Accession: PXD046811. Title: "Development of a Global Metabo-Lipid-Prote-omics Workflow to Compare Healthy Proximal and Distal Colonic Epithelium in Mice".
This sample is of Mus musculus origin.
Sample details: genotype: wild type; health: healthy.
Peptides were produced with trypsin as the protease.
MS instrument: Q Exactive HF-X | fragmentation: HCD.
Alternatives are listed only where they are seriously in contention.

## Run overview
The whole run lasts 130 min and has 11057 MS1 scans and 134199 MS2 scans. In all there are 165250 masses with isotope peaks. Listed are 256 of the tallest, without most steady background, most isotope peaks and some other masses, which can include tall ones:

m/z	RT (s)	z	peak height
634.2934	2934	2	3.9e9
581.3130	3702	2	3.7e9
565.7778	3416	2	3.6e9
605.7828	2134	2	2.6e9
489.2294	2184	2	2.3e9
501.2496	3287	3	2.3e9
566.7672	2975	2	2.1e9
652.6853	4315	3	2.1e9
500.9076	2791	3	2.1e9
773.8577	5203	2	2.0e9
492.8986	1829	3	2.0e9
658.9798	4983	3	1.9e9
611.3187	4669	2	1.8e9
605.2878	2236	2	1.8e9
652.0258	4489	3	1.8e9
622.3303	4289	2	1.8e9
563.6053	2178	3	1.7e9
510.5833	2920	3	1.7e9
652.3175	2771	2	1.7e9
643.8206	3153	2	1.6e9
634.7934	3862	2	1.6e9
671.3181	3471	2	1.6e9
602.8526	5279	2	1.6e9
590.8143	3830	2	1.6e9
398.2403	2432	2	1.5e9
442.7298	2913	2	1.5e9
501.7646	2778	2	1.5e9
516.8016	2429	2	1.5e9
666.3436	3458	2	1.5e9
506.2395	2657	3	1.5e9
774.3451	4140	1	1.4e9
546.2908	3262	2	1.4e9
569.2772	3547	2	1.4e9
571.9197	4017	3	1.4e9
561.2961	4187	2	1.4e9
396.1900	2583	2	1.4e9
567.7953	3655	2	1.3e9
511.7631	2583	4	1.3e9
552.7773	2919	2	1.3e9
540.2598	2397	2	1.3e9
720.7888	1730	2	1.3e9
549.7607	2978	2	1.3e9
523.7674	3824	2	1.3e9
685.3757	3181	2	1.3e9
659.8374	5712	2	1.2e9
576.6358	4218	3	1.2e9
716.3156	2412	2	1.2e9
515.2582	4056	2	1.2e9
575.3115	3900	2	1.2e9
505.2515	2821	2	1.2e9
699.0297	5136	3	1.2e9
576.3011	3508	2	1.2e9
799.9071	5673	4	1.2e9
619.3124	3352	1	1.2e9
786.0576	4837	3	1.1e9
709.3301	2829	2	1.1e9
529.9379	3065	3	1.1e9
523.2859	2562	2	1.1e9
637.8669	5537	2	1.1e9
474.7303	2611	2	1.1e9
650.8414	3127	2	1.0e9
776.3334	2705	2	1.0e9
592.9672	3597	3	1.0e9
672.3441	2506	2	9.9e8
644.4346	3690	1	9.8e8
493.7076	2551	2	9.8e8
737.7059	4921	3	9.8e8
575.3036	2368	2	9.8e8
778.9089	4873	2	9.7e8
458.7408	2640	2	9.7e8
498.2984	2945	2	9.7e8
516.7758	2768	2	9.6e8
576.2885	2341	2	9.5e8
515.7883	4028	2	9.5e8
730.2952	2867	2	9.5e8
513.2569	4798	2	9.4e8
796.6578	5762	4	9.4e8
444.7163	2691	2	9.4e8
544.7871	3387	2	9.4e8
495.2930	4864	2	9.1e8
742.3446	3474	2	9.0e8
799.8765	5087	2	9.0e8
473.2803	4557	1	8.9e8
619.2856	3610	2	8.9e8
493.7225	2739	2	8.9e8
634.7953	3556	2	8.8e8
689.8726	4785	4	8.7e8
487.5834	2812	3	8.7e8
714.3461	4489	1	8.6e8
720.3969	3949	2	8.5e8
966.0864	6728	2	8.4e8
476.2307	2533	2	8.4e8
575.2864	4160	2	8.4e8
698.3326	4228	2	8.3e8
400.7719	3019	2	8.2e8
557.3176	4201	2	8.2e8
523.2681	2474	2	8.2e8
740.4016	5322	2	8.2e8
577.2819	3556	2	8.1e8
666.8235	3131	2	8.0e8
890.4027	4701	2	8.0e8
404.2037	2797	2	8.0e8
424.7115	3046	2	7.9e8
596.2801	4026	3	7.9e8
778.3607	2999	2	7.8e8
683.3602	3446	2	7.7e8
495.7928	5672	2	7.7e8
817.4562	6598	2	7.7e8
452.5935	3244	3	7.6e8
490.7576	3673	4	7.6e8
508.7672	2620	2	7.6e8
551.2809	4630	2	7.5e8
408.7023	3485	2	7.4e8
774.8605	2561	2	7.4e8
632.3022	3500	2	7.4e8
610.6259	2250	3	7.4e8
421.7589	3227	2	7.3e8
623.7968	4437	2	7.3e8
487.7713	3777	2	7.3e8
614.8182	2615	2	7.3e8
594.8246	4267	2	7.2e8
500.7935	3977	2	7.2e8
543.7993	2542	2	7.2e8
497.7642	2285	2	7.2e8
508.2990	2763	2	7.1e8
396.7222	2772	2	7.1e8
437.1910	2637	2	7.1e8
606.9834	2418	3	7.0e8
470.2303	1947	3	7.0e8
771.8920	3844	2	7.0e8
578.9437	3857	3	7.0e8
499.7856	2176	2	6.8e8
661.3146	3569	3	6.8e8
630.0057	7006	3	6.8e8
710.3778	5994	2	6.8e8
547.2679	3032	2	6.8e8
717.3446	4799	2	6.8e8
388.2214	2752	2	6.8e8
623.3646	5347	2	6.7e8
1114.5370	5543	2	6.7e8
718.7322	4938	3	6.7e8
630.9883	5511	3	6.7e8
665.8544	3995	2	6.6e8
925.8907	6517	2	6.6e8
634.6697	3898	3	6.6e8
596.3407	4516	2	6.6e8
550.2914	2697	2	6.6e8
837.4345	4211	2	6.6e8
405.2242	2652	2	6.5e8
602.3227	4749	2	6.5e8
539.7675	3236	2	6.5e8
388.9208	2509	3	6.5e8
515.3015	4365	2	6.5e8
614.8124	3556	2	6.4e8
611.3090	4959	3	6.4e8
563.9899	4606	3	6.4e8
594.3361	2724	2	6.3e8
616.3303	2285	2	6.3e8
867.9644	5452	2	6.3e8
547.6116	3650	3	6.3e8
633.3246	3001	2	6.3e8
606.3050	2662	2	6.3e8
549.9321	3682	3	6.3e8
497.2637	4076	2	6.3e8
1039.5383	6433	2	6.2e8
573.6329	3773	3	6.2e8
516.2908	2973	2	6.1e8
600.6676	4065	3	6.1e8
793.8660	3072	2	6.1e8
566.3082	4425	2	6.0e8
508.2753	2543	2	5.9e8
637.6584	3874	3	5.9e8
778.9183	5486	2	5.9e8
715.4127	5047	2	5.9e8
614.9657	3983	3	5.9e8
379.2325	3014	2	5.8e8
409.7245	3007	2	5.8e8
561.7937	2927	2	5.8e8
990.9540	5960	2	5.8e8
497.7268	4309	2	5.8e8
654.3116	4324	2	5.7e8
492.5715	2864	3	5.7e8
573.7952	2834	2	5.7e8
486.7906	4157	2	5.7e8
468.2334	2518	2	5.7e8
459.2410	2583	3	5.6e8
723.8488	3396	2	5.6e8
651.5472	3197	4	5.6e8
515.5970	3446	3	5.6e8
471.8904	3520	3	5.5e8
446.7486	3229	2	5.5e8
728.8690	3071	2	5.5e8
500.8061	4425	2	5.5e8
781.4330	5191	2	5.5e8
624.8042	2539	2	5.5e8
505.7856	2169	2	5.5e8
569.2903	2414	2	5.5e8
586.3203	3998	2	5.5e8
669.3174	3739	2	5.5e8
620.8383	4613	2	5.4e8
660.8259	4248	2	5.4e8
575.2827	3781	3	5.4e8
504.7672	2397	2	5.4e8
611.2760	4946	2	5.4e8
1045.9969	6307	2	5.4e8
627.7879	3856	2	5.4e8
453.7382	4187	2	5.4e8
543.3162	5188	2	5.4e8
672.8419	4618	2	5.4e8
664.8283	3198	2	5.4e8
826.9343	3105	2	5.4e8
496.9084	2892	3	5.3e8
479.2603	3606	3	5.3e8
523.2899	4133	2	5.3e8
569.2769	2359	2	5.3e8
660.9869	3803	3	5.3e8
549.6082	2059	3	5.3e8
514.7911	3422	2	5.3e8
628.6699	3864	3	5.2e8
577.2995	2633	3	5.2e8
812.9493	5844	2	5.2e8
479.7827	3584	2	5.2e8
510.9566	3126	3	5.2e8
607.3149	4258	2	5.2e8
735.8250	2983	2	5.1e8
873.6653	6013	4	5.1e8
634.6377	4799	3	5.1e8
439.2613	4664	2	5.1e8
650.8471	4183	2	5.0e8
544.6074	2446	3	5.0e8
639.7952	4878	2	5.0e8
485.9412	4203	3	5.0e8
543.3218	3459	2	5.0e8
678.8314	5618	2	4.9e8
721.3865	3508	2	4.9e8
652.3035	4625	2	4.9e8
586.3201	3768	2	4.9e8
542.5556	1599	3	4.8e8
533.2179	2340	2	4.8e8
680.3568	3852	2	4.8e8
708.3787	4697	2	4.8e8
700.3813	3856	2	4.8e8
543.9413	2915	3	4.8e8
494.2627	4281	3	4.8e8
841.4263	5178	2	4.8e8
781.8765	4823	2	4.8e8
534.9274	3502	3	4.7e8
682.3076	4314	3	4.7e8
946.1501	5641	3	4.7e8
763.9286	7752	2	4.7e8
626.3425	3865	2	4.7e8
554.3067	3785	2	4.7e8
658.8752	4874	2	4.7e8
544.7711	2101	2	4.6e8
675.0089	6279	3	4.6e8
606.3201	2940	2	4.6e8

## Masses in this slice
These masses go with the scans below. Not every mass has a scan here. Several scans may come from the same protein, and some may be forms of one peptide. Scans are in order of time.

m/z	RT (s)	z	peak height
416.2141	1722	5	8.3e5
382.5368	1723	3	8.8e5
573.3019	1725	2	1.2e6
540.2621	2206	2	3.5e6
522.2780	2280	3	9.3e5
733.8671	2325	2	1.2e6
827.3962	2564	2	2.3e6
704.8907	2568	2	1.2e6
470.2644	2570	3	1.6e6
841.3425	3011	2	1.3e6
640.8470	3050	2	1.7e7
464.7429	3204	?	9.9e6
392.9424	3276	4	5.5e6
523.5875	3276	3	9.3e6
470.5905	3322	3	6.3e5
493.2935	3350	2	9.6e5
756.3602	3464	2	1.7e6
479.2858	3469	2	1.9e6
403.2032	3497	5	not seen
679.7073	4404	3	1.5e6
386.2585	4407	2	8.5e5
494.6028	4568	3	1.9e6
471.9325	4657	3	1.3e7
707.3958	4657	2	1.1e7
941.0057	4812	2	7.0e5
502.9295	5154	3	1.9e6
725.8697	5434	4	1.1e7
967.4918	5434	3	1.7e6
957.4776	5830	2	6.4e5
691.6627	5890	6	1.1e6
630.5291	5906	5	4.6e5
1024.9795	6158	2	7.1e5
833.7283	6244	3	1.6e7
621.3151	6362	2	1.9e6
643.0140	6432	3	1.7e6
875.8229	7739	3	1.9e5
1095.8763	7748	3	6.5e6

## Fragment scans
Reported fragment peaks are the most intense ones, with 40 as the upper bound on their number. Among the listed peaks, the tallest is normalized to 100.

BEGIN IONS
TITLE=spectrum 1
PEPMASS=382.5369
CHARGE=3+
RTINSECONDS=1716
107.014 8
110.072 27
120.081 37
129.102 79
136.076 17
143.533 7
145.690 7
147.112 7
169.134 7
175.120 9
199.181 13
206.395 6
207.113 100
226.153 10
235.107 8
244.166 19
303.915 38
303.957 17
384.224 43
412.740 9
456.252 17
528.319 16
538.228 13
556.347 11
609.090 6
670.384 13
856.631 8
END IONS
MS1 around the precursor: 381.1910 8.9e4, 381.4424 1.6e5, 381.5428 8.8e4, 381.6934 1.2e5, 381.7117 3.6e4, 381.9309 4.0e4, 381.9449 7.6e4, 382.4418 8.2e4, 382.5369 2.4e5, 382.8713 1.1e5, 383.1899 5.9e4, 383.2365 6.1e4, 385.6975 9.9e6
Peak identities:
120.081 → Imm-F
129.102 → y1-18
147.112 → y1
207.113 → a2
226.153 → y2-18
235.107 → b2
244.166 → y2
384.224 → y8^2
412.740 → y9^2
456.252 → y10^2
556.347 → y5
670.384 → y7
Best candidate: SFSGPGGPSKPK - 0.99

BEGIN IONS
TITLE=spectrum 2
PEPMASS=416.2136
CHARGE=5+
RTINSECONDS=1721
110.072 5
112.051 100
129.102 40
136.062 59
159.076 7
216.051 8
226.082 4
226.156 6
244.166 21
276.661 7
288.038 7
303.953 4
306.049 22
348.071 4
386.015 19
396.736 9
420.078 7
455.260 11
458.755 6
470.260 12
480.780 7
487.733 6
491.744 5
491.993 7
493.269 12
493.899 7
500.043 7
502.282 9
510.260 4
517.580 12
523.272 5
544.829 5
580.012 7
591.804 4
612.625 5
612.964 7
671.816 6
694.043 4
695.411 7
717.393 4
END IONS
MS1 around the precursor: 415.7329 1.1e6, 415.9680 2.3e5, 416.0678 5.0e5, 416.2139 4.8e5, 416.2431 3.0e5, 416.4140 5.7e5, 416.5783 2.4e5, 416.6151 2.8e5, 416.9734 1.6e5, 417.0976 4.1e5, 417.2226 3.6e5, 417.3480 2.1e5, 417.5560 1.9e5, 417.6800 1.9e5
Peak identities:
110.072 → Imm-H
458.755 → y8^2
493.899 → y12^3
517.580 → y13^3
523.272 → y9^2
591.804 → y10^2
612.625 → y16^3
612.964 → y16^3 M+1
671.816 → y11^2
717.393 → b7-18
Best candidate: LKDAVAHC[+57.0215]HEADRNTALR - 0.90

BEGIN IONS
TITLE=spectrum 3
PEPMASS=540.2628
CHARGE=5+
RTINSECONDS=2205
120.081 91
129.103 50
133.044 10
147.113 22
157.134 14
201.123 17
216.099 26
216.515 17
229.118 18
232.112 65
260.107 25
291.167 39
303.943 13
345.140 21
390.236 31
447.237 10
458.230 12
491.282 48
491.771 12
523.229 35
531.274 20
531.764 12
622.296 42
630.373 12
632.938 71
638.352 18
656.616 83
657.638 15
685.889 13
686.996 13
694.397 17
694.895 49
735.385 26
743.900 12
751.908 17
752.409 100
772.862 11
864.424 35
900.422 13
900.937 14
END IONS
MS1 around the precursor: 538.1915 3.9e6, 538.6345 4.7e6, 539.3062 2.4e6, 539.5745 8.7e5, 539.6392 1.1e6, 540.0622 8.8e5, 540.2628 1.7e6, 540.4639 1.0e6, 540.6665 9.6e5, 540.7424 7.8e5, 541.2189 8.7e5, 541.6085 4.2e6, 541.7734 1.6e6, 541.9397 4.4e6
Peak identities:
120.081 → Imm-F
129.103 → y1-18
133.044 → a1
147.113 → y1
232.112 → a2
260.107 → b2
291.167 → y3
390.236 → y4
447.237 → y9^2
491.282 → y5
638.352 → y6
Best candidate: C[+57.0215]VAC[+57.0215]EASKPTHKPHEAPSAFTVGSK at M+1 - 0.90

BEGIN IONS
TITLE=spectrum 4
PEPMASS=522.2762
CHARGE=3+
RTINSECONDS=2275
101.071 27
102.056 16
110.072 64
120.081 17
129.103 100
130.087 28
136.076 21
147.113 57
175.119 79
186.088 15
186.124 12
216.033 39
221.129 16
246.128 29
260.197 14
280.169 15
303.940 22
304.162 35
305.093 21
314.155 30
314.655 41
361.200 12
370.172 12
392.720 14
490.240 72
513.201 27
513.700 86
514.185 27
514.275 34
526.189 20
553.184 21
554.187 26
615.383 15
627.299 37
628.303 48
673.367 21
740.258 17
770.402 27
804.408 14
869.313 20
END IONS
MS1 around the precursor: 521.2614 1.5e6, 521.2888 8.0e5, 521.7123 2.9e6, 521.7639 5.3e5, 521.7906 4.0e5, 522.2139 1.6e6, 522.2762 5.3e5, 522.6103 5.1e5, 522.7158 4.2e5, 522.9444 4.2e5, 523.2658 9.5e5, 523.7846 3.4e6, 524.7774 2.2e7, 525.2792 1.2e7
Peak identities:
101.071 → Imm-Q
102.056 → Imm-E
120.081 → Imm-F
129.103 → b2^2
130.087 → y1-17
147.113 → y1
260.197 → y2
615.383 → y5
Best candidate: KKFEEC[+57.0215]QQNIIK - 0.90

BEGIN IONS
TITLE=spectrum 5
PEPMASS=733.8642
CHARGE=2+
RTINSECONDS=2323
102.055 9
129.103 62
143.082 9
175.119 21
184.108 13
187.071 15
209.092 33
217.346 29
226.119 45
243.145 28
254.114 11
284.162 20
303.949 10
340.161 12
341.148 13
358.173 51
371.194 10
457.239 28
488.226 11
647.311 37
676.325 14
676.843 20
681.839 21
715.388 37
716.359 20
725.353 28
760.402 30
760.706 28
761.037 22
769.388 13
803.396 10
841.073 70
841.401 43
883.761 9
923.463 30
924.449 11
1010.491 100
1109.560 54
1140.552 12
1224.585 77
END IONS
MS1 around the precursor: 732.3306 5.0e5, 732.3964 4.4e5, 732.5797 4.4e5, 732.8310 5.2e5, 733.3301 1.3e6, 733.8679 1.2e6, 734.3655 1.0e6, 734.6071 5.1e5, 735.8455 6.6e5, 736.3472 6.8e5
Peak identities:
102.055 → Imm-E
175.119 → y1
226.119 → b2-17
243.145 → b2
340.161 → b3-18
341.148 → b3-17
358.173 → b3
457.239 → b4
647.311 → y5
676.843 → y11^2
725.353 → precursor-17^2
760.402 → y6
803.396 → b7-17
923.463 → y7
1010.491 → y8
1109.560 → y9
1224.585 → y10
Best candidate: NKDVSYLSQQER - 0.99

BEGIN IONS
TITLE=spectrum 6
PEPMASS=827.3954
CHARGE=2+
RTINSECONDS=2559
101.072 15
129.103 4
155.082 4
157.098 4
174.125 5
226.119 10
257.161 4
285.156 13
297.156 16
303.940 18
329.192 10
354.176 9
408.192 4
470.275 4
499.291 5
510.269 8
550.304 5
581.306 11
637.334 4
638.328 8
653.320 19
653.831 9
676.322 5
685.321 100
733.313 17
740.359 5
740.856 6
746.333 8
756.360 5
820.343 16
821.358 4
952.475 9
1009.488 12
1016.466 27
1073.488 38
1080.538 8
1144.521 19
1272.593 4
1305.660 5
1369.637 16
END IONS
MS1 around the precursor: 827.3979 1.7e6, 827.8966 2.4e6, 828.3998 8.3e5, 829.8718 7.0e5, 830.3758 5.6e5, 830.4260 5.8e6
Peak identities:
101.072 → Imm-Q
129.103 → a2
155.082 → internal PG
157.098 → b2
226.119 → internal QP
257.161 → a3
285.156 → b3
297.156 → internal PGAA
329.192 → y3
354.176 → internal QPGA
510.269 → b6
581.306 → b7
638.328 → b8
653.320 → y14-64^2
676.322 → y14-18^2
685.321 → y14^2
733.313 → y6
820.343 → y7
1009.488 → y10-64
1016.466 → y9
1073.488 → y10
1144.521 → y11
1272.593 → y13
1369.637 → y14
Best candidate: VGQPGAAGPVSPM[+15.9949]C[+57.0215]PGR - 0.99

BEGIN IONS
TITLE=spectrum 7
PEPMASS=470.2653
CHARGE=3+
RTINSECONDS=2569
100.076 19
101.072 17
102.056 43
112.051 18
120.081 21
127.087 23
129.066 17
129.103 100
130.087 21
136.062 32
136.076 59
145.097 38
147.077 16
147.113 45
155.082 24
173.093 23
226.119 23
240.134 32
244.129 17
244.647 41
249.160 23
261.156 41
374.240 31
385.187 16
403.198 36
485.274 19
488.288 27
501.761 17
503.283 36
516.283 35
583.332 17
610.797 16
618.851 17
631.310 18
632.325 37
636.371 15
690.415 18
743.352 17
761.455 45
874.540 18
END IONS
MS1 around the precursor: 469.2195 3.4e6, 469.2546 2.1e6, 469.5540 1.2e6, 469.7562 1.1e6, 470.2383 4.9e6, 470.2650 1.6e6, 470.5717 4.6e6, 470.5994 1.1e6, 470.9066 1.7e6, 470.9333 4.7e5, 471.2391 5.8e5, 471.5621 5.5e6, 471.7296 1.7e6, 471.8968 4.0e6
Peak identities:
101.072 → Imm-Q
129.103 → y1-18
130.087 → y1-17
136.076 → Imm-Y
145.097 → a2
147.113 → y1
155.082 → b2-18
173.093 → b2
226.119 → b3-18
244.129 → b3
583.332 → y11^2
618.851 → y12^2
690.415 → y6
761.455 → y7
874.540 → y8
Best candidate: ATAGAYIASQTVKK - 0.90

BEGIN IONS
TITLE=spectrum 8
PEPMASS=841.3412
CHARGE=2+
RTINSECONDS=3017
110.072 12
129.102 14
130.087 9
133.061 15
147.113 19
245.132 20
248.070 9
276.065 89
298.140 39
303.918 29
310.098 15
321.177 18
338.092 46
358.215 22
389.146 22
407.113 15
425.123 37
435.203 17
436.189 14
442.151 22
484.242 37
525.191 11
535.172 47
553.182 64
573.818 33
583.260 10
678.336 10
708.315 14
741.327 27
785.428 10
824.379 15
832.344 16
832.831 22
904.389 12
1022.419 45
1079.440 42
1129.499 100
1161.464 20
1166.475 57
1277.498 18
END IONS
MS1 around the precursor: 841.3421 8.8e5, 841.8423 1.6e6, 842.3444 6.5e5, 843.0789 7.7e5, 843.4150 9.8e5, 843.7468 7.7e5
Peak identities:
110.072 → Imm-H
129.102 → y1-18
130.087 → y1-17
147.113 → y1
310.098 → a3
338.092 → b3
407.113 → b4-18
425.123 → b4
436.189 → y3
525.191 → a5
535.172 → b5-18
553.182 → b5
583.260 → y4
741.327 → y6
832.344 → precursor-18^2
832.831 → precursor-17^2
904.389 → y7
1129.499 → y9
Best candidate: C[+39.9949]GHSQPQYGTFC[+57.0215]EK - 0.70; none of these - 0.30

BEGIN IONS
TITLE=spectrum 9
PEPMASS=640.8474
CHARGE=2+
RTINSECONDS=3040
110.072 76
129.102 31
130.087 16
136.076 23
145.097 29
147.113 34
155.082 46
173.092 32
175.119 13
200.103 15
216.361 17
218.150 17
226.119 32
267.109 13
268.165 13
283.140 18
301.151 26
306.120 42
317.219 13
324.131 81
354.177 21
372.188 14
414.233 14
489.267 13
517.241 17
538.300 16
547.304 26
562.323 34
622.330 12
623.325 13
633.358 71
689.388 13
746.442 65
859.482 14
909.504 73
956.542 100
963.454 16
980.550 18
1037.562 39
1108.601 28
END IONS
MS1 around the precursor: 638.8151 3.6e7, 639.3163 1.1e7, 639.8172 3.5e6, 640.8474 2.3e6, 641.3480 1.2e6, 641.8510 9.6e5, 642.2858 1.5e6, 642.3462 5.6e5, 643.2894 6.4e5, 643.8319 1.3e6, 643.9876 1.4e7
Relative to scan 7, the neutral mass is about 128.09 Da lighter. Recurring here: that scan's b2 and y1. Shifted by that mass: scan 7's y6 to 562.323 (y5 here), y7 to 633.358 (y6 here), y8 to 746.442 (y7 here).
Peak identities:
129.102 → y1-18
130.087 → y1-17
136.076 → Imm-Y
145.097 → a2
147.113 → y1
155.082 → b2-18
173.092 → b2
200.103 → internal AGA
226.119 → b3-18
283.140 → b4-18
301.151 → b4
354.177 → b5-18
372.188 → b5
517.241 → b6-18
562.323 → y5
633.358 → y6
746.442 → y7
909.504 → y8
980.550 → y9
1037.562 → y10
1108.601 → y11
Best candidate: ATAGAYIASQTVK - 0.99

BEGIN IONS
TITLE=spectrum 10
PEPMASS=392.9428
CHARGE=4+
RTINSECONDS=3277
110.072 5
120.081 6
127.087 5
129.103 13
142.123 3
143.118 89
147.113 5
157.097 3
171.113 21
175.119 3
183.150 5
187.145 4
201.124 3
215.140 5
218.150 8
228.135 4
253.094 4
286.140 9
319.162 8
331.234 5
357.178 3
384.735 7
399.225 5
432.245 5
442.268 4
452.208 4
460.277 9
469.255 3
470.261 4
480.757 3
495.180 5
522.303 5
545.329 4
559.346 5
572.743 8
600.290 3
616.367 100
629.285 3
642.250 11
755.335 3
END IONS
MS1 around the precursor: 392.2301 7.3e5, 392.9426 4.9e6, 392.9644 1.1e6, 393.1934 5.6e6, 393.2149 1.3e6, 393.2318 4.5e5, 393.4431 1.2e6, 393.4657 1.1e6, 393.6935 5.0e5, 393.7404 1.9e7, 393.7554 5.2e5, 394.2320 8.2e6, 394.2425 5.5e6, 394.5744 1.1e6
Peak identities:
110.072 → Imm-H
120.081 → Imm-F
175.119 → y1
187.145 → a2
215.140 → b2
452.208 → y10^3
495.180 → y3
572.743 → y8^2
629.285 → y9^2
642.250 → y4
755.335 → y5
Best candidate: LTPIHDHIFC[+57.0215]C[+57.0215]R - 0.90

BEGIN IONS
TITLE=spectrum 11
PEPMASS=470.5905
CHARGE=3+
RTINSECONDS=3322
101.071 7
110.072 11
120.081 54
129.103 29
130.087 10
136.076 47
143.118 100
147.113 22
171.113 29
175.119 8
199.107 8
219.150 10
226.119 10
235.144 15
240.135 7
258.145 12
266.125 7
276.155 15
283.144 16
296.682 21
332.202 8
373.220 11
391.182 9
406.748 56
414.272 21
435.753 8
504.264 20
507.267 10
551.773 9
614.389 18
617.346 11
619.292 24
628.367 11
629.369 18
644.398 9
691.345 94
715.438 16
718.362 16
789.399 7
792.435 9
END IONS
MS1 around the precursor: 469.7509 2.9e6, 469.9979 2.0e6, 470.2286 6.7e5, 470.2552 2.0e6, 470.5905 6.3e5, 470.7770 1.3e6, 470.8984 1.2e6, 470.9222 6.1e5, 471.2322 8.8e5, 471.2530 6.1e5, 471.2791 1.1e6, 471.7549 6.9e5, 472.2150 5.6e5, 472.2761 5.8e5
Peak identities:
101.071 → Imm-Q
110.072 → Imm-H
129.103 → y1-18
130.087 → y1-17
147.113 → y1
258.145 → y2-18
276.155 → y2
391.182 → y3
504.264 → y4
507.267 → b4
619.292 → y5
718.362 → y6
789.399 → y7
Best candidate: LQHQLAVDLDEK at M+1 - 0.99

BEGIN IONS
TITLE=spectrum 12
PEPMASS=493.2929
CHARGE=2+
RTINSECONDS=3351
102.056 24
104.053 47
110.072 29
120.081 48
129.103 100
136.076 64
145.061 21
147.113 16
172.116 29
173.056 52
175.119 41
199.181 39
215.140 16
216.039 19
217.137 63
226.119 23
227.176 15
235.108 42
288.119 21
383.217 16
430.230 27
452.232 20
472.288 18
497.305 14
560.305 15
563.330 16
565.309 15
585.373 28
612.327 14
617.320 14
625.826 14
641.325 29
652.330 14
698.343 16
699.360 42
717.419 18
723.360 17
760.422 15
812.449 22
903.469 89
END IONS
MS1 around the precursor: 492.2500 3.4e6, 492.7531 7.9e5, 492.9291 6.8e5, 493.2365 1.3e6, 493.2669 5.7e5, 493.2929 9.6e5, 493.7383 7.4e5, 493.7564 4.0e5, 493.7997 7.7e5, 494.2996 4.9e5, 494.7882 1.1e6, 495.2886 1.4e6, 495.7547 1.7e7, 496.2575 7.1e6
Peak identities:
102.056 → Imm-E
175.119 → y1
288.119 → b3
472.288 → y4
585.373 → y5
Best candidate: TGEILVTPR - 0.55; none of these - 0.45

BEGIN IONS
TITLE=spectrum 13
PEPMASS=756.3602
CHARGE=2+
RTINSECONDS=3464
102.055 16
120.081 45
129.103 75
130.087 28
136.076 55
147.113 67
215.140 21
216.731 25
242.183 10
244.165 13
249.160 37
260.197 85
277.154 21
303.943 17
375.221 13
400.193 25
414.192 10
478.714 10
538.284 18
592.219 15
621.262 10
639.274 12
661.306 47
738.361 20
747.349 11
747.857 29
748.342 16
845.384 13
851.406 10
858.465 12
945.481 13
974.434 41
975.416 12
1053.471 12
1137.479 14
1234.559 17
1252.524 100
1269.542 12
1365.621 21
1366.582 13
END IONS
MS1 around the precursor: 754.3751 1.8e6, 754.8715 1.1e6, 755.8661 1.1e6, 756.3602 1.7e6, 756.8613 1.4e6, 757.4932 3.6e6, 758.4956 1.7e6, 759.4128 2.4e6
Peak identities:
102.055 → Imm-E
120.081 → Imm-F
129.103 → y1-18
130.087 → y1-17
136.076 → Imm-Y
147.113 → y1
260.197 → y2
375.221 → y3
400.193 → b3
414.192 → b7-18^2
478.714 → b8-18^2
538.284 → y4
661.306 → b5
747.349 → precursor-18^2
747.857 → precursor-17^2
845.384 → b7
851.406 → y7
974.434 → b8
1137.479 → b9
1252.524 → b10
1365.621 → b11
Best candidate: RQDFNPSEYDLK - 0.99

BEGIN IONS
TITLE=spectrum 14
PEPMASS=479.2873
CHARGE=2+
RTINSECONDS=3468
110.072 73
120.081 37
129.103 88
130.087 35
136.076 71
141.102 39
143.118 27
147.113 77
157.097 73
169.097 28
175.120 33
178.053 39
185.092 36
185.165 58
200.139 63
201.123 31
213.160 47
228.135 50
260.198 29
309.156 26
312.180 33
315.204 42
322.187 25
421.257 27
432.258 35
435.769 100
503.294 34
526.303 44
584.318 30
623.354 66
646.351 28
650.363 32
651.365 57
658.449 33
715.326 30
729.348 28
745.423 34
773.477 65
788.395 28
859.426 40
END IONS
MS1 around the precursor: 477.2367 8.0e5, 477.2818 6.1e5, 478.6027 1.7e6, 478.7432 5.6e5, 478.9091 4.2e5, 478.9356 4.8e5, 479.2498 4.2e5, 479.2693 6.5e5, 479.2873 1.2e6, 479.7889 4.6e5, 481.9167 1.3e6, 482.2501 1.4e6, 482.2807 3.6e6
Peak identities:
129.103 → y1-18
130.087 → y1-17
147.113 → y1
157.097 → a2
185.092 → b2
260.198 → y2
435.769 → y8^2
658.449 → y6
773.477 → y7
Best candidate: SPDTVVVLK - 0.99
Likely also present: VAIHYINPPNPAK (3+), giving y3 315.204, b4 421.257, y5 526.303, b5 584.318, y6 623.354

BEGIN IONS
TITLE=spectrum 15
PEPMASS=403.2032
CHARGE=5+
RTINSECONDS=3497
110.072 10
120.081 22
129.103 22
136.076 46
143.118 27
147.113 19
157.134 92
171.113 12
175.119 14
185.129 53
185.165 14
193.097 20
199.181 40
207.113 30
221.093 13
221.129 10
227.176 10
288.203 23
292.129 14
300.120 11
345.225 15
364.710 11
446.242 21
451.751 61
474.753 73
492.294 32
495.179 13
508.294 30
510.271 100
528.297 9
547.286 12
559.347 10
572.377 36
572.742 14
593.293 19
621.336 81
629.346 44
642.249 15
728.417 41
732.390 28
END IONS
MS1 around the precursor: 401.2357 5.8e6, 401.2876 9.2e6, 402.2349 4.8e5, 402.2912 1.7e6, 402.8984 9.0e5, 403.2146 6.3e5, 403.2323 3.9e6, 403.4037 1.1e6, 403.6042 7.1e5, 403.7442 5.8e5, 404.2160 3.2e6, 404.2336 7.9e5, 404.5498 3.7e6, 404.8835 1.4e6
Compared with scan 10, this peptide measures about 443.24 Da heavier. The peaks in common include scan 10's y1, y3, y4 and y8^2.
Peak identities:
110.072 → Imm-H
120.081 → Imm-F
175.119 → y1
495.179 → y3
572.742 → y8^2
642.249 → y4
Best candidate: VTDKLTPIHDHIFC[+57.0215]C[+57.0215]R - 0.90

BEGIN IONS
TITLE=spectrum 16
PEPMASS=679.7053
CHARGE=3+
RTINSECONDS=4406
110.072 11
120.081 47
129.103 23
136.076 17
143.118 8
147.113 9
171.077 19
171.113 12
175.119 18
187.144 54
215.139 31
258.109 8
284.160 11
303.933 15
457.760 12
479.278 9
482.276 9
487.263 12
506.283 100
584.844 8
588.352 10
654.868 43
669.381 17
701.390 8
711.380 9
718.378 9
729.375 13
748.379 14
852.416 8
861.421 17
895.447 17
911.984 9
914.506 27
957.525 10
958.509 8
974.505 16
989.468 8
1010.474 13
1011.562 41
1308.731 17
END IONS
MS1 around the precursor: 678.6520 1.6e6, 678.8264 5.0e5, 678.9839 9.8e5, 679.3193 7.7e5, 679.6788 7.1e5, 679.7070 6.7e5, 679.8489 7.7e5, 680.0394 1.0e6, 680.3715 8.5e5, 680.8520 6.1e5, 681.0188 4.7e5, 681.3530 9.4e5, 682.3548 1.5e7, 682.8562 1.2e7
Peak identities:
175.119 → y1
187.144 → a2
215.139 → b2
457.760 → y9^2
506.283 → y10^2
654.868 → y13^2
729.375 → b7
895.447 → b9-18
911.984 → y18^2
914.506 → y9
1011.562 → y10
1308.731 → y13
Best candidate: TLASENIPSLPPGGELASKR - 0.90

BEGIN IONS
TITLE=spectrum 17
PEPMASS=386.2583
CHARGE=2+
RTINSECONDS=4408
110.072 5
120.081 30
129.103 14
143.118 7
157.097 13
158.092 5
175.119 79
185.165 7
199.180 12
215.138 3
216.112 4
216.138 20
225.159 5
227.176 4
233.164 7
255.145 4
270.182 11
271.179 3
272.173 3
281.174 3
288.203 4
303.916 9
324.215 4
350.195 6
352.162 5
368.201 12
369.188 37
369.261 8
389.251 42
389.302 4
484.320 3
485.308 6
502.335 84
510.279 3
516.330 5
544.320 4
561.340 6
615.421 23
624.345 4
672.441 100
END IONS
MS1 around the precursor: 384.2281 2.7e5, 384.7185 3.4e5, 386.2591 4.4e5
Peak identities:
129.103 → a2
157.097 → b2
158.092 → y1-17
175.119 → y1
199.180 → internal IL-28
215.138 → internal LT
227.176 → internal IL
270.182 → b3
271.179 → y2-17
288.203 → y2
389.251 → y3
485.308 → y4-17
502.335 → y4
615.421 → y5
672.441 → y6
Best candidate: VGILTLR - 0.99

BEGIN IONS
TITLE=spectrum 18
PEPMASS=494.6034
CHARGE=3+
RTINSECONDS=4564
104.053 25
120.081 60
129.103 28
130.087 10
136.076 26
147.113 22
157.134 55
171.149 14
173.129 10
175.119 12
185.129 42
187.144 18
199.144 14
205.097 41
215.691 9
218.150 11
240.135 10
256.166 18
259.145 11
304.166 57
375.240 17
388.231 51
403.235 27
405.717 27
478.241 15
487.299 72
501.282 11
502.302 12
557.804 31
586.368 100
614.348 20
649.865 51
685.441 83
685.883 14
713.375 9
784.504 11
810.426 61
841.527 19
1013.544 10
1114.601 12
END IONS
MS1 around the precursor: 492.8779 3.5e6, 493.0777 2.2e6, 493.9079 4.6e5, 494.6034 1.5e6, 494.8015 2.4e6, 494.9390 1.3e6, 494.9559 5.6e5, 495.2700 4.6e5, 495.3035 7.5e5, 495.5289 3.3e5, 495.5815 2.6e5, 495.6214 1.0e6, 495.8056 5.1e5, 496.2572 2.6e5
Peak identities:
104.053 → Imm-M
129.103 → y1-18
130.087 → y1-17
147.113 → y1
405.717 → y7^2
713.375 → y6
810.426 → y7
Best candidate: LGMVSAIPSGHVWK - 0.60; none of these - 0.40
Likely also present: FGVVVVGVGR (2+), giving y1 175.119, b2 205.097, b3 304.166, y4 388.231, b4 403.235, y5 487.299, b5 502.302, y6 586.368, y8 784.504, y9 841.527

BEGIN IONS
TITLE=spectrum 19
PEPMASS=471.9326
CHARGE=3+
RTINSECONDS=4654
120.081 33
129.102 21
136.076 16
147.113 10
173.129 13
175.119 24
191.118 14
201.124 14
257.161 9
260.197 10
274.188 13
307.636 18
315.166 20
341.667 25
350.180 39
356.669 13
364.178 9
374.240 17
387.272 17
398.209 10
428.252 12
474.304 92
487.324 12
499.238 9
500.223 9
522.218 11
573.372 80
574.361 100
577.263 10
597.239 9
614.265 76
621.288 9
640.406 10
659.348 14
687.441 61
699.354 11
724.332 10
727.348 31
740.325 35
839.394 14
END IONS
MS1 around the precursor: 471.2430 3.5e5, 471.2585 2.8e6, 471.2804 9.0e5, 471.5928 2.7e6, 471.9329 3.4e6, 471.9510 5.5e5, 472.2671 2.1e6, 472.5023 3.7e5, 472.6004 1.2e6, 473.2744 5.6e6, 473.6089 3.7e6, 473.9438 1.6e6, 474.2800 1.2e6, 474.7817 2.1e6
Peak identities:
129.102 → y1-18
147.113 → y1
260.197 → y2
307.636 → b5^2
315.166 → internal SLN
364.178 → b6^2
374.240 → y3
428.252 → internal NLLS
487.324 → y4
499.238 → internal NRNN
500.223 → b4
574.361 → y5
597.239 → b5-17
614.265 → b5
687.441 → y6
699.354 → a6
727.348 → b6
Best candidate: DNRNNLLSLNLK - 0.99

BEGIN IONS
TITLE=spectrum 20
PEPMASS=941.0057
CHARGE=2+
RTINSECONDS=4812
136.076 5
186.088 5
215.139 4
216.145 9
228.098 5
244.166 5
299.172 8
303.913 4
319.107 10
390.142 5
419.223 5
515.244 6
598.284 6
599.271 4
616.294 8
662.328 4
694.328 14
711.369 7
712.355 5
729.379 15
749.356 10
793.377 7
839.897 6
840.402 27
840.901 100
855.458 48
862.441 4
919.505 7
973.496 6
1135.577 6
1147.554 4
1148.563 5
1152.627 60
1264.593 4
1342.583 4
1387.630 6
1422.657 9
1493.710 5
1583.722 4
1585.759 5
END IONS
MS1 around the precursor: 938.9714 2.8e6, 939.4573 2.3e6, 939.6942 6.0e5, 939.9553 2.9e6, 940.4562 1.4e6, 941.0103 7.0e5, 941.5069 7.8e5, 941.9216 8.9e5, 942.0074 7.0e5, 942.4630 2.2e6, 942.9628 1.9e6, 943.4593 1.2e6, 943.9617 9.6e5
Compared with scan 16, this peptide measures about 156.10 Da lighter. Recurring here: scan 16's b2 and b7. Moved by the same mass: that scan's y10 to 855.458 (y9 here), y13 to 1152.627 (y12 here).
Peak identities:
215.139 → b2
419.223 → y9-18^2
598.284 → b6-18
599.271 → b6-17
616.294 → b6
711.369 → b7-18
712.355 → b7-17
729.379 → b7
855.458 → y9
1152.627 → y12
Best candidate: TLASENIPSLPPGGELASK - 0.60; none of these - 0.40
Likely also present: SC[+57.0215]AAAGTEC[+57.0215]LISGWGNTK (2+), giving b3 319.107, b4 390.142, y6 662.328, y7 749.356, y8 862.441, y11 1264.593, y14 1493.710

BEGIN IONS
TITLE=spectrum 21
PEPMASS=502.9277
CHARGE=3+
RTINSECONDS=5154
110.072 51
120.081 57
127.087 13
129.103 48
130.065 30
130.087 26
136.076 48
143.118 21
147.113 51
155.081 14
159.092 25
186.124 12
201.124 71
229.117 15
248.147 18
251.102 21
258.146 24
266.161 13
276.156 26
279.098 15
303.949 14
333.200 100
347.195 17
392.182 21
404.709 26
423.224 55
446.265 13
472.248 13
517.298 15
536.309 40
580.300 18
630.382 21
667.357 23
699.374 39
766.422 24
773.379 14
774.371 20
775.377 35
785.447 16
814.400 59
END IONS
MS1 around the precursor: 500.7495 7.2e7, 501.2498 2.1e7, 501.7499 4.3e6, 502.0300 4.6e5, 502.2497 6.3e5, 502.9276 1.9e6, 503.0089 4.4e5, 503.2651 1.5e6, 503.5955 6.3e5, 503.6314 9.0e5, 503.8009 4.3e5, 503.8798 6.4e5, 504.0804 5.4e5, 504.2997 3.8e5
Peak identities:
110.072 → Imm-H
120.081 → Imm-F
129.103 → y1-18
130.087 → y1-17
136.076 → Imm-Y
147.113 → y1
159.092 → Imm-W
201.124 → internal LD-28
229.117 → internal LD
251.102 → internal DY-28
258.146 → y2-18
266.161 → b2
276.156 → y2
279.098 → internal DY
347.195 → b6^2
392.182 → internal LDY
404.709 → b7^2
423.224 → y3
536.309 → y4
580.300 → b5
699.374 → y5
814.400 → y6
Best candidate: HKAWGLDYLFEK - 0.90

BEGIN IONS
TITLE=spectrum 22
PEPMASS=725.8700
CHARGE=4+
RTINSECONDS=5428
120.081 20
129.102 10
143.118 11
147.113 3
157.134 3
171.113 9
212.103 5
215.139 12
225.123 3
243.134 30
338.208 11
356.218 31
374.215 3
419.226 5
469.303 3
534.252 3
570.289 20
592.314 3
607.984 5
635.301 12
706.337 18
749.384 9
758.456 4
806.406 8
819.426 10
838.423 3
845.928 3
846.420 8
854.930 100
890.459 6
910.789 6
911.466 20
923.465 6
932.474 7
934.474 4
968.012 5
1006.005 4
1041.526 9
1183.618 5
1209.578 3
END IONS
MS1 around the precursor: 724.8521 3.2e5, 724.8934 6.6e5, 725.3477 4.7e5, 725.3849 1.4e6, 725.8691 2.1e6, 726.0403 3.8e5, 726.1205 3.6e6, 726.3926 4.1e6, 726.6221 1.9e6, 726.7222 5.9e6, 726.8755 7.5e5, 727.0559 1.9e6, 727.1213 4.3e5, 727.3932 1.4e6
Peak identities:
120.081 → Imm-F
129.102 → y1-18
143.118 → a2
147.113 → y1
171.113 → b2
419.226 → y4
534.252 → y5
635.301 → y6
706.337 → y7
819.426 → y8
890.459 → y9
910.789 → y26^3
923.465 → b18-18^2
932.474 → b18^2
934.474 → y27^3
1006.005 → b19^2
1041.526 → b20^2
Best candidate: VANDSAPEHALRPGFLSTFALATDQGSK - 0.90

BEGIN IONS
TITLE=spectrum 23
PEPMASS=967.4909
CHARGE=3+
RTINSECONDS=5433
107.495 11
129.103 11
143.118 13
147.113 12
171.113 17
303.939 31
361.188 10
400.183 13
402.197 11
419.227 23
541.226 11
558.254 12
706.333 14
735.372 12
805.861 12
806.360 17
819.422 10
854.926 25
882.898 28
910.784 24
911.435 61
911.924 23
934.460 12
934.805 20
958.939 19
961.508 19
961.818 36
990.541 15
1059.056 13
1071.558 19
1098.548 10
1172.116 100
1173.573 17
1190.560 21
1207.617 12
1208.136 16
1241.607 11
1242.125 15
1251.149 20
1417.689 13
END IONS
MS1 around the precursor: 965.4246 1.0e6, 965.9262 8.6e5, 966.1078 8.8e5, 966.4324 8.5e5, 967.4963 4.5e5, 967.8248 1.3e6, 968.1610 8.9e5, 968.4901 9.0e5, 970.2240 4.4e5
Same neutral mass as scan 22, in a different charge state and at about the same time. The peaks in common include that scan's b2, y1, y4, y7, y8 and y26^3.
Peak identities:
129.103 → y1-18
143.118 → a2
147.113 → y1
171.113 → b2
400.183 → b4
402.197 → y4-17
419.227 → y4
541.226 → b6-17
558.254 → b6
706.333 → y7
819.422 → y8
910.784 → y26^3
961.818 → precursor-17^3
990.541 → y19^2
1059.056 → y20^2
1172.116 → y22^2
1207.617 → y23^2
1241.607 → b24^2
1242.125 → y24-18^2
1251.149 → y24^2
Best candidate: VANDSAPEHALRPGFLSTFALATDQGSK - 0.90

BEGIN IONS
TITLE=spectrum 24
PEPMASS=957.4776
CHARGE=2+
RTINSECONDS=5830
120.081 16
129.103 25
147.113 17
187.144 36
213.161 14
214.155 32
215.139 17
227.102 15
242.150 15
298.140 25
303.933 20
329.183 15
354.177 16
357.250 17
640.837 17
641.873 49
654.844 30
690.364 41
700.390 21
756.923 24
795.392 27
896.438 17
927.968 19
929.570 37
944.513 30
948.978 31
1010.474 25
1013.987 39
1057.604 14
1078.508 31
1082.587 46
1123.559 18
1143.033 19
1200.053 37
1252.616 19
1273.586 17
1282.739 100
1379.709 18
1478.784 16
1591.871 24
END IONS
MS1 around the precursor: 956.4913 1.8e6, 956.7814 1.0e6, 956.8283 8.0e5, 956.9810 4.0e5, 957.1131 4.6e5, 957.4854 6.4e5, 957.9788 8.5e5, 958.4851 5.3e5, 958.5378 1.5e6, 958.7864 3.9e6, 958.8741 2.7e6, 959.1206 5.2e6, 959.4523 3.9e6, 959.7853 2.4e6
Peak identities:
120.081 → Imm-F
129.103 → y1-18
147.113 → y1
214.155 → a2
242.150 → b2
329.183 → b3
795.392 → y7
896.438 → y8
948.978 → precursor-17^2
1010.474 → y9
1123.559 → y10
Best candidate: QISSFDLLNTPETFSSK - 0.90

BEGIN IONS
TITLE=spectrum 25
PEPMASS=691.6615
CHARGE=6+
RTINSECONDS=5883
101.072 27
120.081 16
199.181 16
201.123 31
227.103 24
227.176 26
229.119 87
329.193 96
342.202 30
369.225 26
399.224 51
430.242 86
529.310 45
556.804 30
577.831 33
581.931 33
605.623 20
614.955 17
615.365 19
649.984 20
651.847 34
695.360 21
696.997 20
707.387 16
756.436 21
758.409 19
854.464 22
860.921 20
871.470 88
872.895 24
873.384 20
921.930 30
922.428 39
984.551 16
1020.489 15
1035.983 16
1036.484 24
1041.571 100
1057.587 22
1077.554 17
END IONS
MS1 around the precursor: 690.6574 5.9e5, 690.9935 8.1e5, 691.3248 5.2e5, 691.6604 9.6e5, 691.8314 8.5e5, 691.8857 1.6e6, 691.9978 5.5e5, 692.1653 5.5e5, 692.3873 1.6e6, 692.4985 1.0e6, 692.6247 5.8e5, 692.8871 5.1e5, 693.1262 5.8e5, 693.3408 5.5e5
Peak identities:
101.072 → Imm-Q
120.081 → Imm-F
581.931 → b15^3
614.955 → b16^3
651.847 → y10^2
695.360 → y11^2
707.387 → y5
860.921 → y14^2
921.930 → b16^2
922.428 → b16^2 M+1
1035.983 → b18^2
1036.484 → b18^2 M+1
Best candidate: STVHDQEHIMEHLEGVIDQPEAEMSPQELQLHYFK - 0.60; none of these - 0.40
Likely also present: DLIGIDNLVTPGR (2+), giving b2 229.119, y3 329.193, b3 342.202, b4 399.224, y4 430.242, y5 529.310, y7 756.436, b8 854.464, y8 871.470, y9 984.551, y10 1041.571

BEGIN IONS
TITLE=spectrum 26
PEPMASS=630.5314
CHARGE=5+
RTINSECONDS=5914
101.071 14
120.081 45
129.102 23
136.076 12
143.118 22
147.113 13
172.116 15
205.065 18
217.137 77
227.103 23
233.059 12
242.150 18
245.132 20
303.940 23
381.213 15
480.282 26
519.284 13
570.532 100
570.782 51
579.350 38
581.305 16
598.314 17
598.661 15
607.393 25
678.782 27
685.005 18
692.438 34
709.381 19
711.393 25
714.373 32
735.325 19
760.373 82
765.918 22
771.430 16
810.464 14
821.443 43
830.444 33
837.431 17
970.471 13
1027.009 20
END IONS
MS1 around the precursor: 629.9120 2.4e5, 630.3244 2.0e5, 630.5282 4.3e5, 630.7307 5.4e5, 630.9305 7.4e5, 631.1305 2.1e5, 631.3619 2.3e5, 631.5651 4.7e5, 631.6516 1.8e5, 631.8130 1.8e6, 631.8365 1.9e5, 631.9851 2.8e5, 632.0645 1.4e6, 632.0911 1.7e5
Peak identities:
120.081 → Imm-F
129.102 → y1-18
136.076 → Imm-Y
147.113 → y1
381.213 → y3
480.282 → y4
579.350 → y5
692.438 → y6
837.431 → b14^2
Best candidate: KGDHYVLN[+0.9840]GNKFWITNGPDADILVVYAK - 0.30; KGDHYVLNGNKFWITNGPDADILVVYAK at M+1 - 0.10; KGDHYVLNGNKFWITN[+0.9840]GPDADILVVYAK - 0.05; KGDHYVLNGN[+0.9840]KFWITNGPDADILVVYAK - 0.05; none of these - 0.50

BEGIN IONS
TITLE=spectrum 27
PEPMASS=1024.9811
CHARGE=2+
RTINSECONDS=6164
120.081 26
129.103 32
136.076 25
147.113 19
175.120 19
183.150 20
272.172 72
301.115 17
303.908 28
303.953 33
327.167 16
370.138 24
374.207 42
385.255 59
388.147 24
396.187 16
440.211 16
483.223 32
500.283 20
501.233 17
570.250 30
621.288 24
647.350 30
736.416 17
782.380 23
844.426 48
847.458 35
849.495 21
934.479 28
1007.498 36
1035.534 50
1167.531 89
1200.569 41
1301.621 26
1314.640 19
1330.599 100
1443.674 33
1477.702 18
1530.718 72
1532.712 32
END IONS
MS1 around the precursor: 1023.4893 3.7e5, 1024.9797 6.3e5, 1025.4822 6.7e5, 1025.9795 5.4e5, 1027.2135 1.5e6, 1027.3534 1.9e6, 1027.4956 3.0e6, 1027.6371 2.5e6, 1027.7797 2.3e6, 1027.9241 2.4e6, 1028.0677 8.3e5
Peak identities:
120.081 → Imm-F
136.076 → Imm-Y
175.120 → y1
272.172 → y2
301.115 → b4-18
385.255 → y3
388.147 → b5-18
500.283 → y4
501.233 → b6-18
647.350 → y5
847.458 → y7
1007.498 → y8
1167.531 → y9
1330.599 → y10
1443.674 → y11
1530.718 → y12
Best candidate: SSSGSISLYC[+57.0215]C[+57.0215]SIFDLPR - 0.99

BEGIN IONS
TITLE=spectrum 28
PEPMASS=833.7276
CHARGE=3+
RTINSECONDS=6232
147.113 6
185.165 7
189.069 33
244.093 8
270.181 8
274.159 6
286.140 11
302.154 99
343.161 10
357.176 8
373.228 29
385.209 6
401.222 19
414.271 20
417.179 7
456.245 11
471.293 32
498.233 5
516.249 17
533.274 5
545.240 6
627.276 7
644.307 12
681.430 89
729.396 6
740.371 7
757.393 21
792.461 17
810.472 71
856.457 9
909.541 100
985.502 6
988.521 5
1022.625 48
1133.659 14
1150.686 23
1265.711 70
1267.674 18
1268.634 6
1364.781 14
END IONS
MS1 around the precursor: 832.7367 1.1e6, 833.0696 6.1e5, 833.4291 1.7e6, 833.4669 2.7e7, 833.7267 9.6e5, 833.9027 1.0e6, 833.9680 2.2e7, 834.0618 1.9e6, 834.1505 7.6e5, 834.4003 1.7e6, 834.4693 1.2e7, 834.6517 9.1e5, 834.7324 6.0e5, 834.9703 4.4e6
Peak identities:
856.457 → y8-18
988.521 → y9
Best candidate: EGMTKDEC[+57.0215]LQFTANALALAMER - 0.60; none of these - 0.40
Likely also present: MGLVDQLVEPLGPGIK (2+), giving y1 147.113, b2 189.069, b3 302.154, b4 401.222, y4 414.271, y5 471.293, b5 516.249, b6 644.307, y7 681.430, b7 757.393, y8 810.472, y9 909.541, b9 985.502, y10 1022.625, y11 1150.686, y12 1265.711, y13 1364.781

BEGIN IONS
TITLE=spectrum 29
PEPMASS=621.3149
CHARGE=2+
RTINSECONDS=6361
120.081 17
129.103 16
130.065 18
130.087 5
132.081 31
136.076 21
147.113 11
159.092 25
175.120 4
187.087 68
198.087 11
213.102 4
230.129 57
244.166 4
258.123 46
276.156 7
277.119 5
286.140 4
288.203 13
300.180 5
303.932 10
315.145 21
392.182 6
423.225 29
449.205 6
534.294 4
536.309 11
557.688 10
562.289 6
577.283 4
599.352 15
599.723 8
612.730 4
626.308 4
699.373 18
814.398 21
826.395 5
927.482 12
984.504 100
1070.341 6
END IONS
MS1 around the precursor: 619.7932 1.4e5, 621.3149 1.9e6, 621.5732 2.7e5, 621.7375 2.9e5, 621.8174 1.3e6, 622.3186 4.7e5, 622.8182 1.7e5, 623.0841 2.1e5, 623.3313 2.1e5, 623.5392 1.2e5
Compared with scan 21, this peptide measures about 265.15 Da lighter. Recurring here: scan 21's y1, y2, y3, y4, y5 and y6. Shifted by that mass: that scan's b5 to 315.145 (b3 here).
Peak identities:
120.081 → Imm-F
129.103 → y1-18
130.087 → y1-17
136.076 → Imm-Y
147.113 → y1
159.092 → Imm-W
230.129 → a2
258.123 → b2
276.156 → y2
277.119 → internal FE
286.140 → internal GLD
315.145 → b3
392.182 → internal LDY
423.225 → y3
449.205 → internal GLDY
536.309 → y4
577.283 → y9-17^2
699.373 → y5
814.398 → y6
927.482 → y7
984.504 → y8
Best candidate: AWGLDYLFEK - 0.99

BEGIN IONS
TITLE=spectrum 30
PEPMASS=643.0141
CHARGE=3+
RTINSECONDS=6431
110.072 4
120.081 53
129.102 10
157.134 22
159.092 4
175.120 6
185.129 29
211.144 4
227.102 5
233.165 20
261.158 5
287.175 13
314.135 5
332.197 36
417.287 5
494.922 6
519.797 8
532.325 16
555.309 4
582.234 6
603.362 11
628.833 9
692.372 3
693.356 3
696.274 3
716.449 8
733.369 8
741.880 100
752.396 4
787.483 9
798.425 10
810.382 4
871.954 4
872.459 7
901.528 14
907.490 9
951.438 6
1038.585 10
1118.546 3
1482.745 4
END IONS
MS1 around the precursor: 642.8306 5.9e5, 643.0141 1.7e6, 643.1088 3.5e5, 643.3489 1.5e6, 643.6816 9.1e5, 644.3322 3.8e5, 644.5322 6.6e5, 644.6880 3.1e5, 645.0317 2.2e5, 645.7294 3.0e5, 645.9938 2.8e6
Peak identities:
110.072 → Imm-H
120.081 → Imm-F
157.134 → a2
175.120 → y1
185.129 → b2
211.144 → internal IP
227.102 → internal PE
233.165 → internal FI-28
261.158 → internal FI
314.135 → internal PES
332.197 → b3
519.797 → y9^2
532.325 → y4
582.234 → internal PESMH
603.362 → y5
628.833 → y11^2
693.356 → y12^2
696.274 → internal PESMHN
716.449 → y6
733.369 → y13-17^2
741.880 → y13^2
787.483 → y7
798.425 → y14^2
871.954 → y15^2
872.459 → y15^2 M+1
901.528 → y8
1038.585 → y9
1482.745 → y13
Best candidate: LAFIPESMHNALAPIFR - 0.99

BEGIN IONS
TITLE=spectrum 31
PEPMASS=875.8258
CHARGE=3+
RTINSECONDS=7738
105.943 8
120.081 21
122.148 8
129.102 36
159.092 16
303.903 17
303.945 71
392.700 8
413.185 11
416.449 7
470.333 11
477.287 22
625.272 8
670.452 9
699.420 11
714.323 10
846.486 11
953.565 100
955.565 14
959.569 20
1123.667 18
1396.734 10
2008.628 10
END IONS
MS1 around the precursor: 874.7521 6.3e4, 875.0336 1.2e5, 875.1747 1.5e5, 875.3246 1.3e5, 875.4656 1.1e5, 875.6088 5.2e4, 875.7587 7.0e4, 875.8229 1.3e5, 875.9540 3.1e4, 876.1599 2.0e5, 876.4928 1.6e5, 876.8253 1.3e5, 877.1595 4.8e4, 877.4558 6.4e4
Peak identities:
120.081 → Imm-F
129.102 → y1-18
159.092 → Imm-W
413.185 → internal PEW
470.333 → y4
477.287 → y9^2
670.452 → y6
699.420 → b7
714.323 → internal PEWMGI
846.486 → b8
953.565 → y9
959.569 → b9
1123.667 → y11
Best candidate: IFKPAAAFLPEWMGIPADLSPLLK - 0.90

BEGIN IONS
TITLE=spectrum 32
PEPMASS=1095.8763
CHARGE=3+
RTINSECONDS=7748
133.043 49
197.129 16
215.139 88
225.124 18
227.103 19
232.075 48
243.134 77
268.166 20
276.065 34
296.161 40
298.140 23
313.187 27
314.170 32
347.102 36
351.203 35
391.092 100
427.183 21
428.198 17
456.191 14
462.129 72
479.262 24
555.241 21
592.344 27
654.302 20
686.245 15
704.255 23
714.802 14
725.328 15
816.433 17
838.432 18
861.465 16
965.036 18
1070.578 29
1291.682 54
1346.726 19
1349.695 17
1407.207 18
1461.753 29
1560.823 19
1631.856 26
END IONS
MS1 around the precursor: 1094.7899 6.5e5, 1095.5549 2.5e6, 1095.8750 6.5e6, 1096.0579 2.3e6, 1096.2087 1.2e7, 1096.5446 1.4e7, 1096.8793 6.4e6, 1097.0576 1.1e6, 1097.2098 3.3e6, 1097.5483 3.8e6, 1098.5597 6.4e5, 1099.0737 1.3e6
Peak identities:
133.043 → Imm-C(cam)
215.139 → a2
225.124 → b2-18
227.103 → internal PE
232.075 → internal AC[+57.0215]
243.134 → b2
276.065 → internal C[+57.0215]D
296.161 → b3-18
298.140 → internal PEA
314.170 → b3
347.102 → internal AC[+57.0215]D
351.203 → y3
391.092 → internal C[+57.0215]DD
427.183 → internal PEAE
456.191 → b4-18
462.129 → internal AC[+57.0215]DD
479.262 → y4
555.241 → internal PEAEQ
592.344 → y5
686.245 → b6-18
704.255 → b6
816.433 → y14^2
965.036 → y17^2
1070.578 → y9
1291.682 → y23^2
1346.726 → y11
1461.753 → y12
1560.823 → y13
1631.856 → y14
Best candidate: ELAC[+57.0215]DDPEAEQVALLAVDYLNNHLLQGFK - 0.90

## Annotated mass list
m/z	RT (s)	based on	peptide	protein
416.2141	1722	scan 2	LKDAVAHC[+57.0215]HEADRNTALR	Ranbp2
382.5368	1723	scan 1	SFSGPGGPSKPK	Aspscr1
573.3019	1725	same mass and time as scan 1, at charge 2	SFSGPGGPSKPK	Aspscr1
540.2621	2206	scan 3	C[+57.0215]VAC[+57.0215]EASKPTHKPHEAPSAFTVGSK at M+1	Ranbp2
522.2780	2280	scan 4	KKFEEC[+57.0215]QQNIIK	Ranbp2
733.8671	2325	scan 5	NKDVSYLSQQER	Nxpe4
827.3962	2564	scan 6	VGQPGAAGPVSPM[+15.9949]C[+57.0215]PGR	Ahsg
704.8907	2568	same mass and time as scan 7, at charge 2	ATAGAYIASQTVKK	Psmb5
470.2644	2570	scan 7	ATAGAYIASQTVKK	Psmb5
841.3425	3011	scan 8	C[+39.9949]GHSQPQYGTFC[+57.0215]EK (uncertain)	Sgsh, if the peptide is right
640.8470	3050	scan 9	ATAGAYIASQTVK	Psmb5
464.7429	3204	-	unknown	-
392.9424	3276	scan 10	LTPIHDHIFC[+57.0215]C[+57.0215]R	Psmb6
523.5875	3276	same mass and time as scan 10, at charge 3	LTPIHDHIFC[+57.0215]C[+57.0215]R	Psmb6
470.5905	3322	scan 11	LQHQLAVDLDEK at M+1	Nxpe4
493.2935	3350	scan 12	TGEILVTPR (uncertain)	Sval1, if the peptide is right
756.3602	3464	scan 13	RQDFNPSEYDLK	Aspscr1
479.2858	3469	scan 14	SPDTVVVLK	Nxpe4
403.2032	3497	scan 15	VTDKLTPIHDHIFC[+57.0215]C[+57.0215]R	Psmb6
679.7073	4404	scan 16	TLASENIPSLPPGGELASKR	Ppm1a
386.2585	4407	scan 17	VGILTLR	Thoc5
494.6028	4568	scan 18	LGMVSAIPSGHVWK (uncertain)	Nxpe4, if the peptide is right
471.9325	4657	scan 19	DNRNNLLSLNLK	Sval1
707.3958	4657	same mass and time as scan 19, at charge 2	DNRNNLLSLNLK	Sval1
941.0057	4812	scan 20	TLASENIPSLPPGGELASK (uncertain)	Ppm1a, if the peptide is right
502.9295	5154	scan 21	HKAWGLDYLFEK	Tpmt
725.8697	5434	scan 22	VANDSAPEHALRPGFLSTFALATDQGSK	Lamtor3
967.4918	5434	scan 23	VANDSAPEHALRPGFLSTFALATDQGSK	Lamtor3
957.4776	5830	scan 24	QISSFDLLNTPETFSSK	Rassf6
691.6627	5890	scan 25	STVHDQEHIMEHLEGVIDQPEAEMSPQELQLHYFK (uncertain)	Mcfd2, if the peptide is right
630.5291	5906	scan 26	KGDHYVLN[+0.9840]GNKFWITNGPDADILVVYAK (only a guess)	Ivd, if the peptide is right
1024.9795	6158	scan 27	SSSGSISLYC[+57.0215]C[+57.0215]SIFDLPR	Tpmt
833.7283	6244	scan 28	EGMTKDEC[+57.0215]LQFTANALALAMER (uncertain)	Psmb6, if the peptide is right
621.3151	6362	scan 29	AWGLDYLFEK	Tpmt
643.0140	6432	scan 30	LAFIPESMHNALAPIFR	Fut2
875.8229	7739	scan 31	IFKPAAAFLPEWMGIPADLSPLLK	Fut2
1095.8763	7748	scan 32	ELAC[+57.0215]DDPEAEQVALLAVDYLNNHLLQGFK	Ahsg

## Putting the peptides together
- Scans 1 and 13: 2 peptides of Tether containing UBX domain for GLUT4 (Aspscr1, Q8VBT9). These scans cover residues 42-53 and 287-298 of its 550 residues.
- Scans 2, 3 and 4: 3 peptides of E3 SUMO-protein ligase RanBP2 (Ranbp2, Q9ERU9). These scans cover residues 181-198, 1637-1661 and 2864-2875 of its 3053 residues.
- Scans 5, 11 and 14: 3 peptides of NXPE family member 4 (Nxpe4, Q52KP5). These scans cover residues 260-271, 378-389 and 464-472 of its 543 residues. Scan 18 may belong here too.
- Scans 6 and 32: 2 peptides of Alpha-2-HS-glycoprotein (Ahsg, P29699). These scans cover residues 29-57 and 323-339 of its 345 residues.
- Scans 7 and 9: 2 peptides of Proteasome subunit beta type-5 (Psmb5, O55234). These scans cover residues 79-92 of its 264 residues.
- Scans 10 and 15: 2 peptides of Proteasome subunit beta type-6 (Psmb6, Q60692). These scans cover residues 63-78 of its 238 residues. Scan 28 may belong here too.
- Scans 21, 27 and 29: 3 peptides of Thiopurine S-methyltransferase (Tpmt, O55060). These scans cover residues 118-135 and 222-233 of its 240 residues.
- Scans 30 and 31: 2 peptides of Galactoside alpha-(1,2)-fucosyltransferase 2 (Fut2, Q9JL27). These scans cover residues 96-112 and 323-346 of its 347 residues.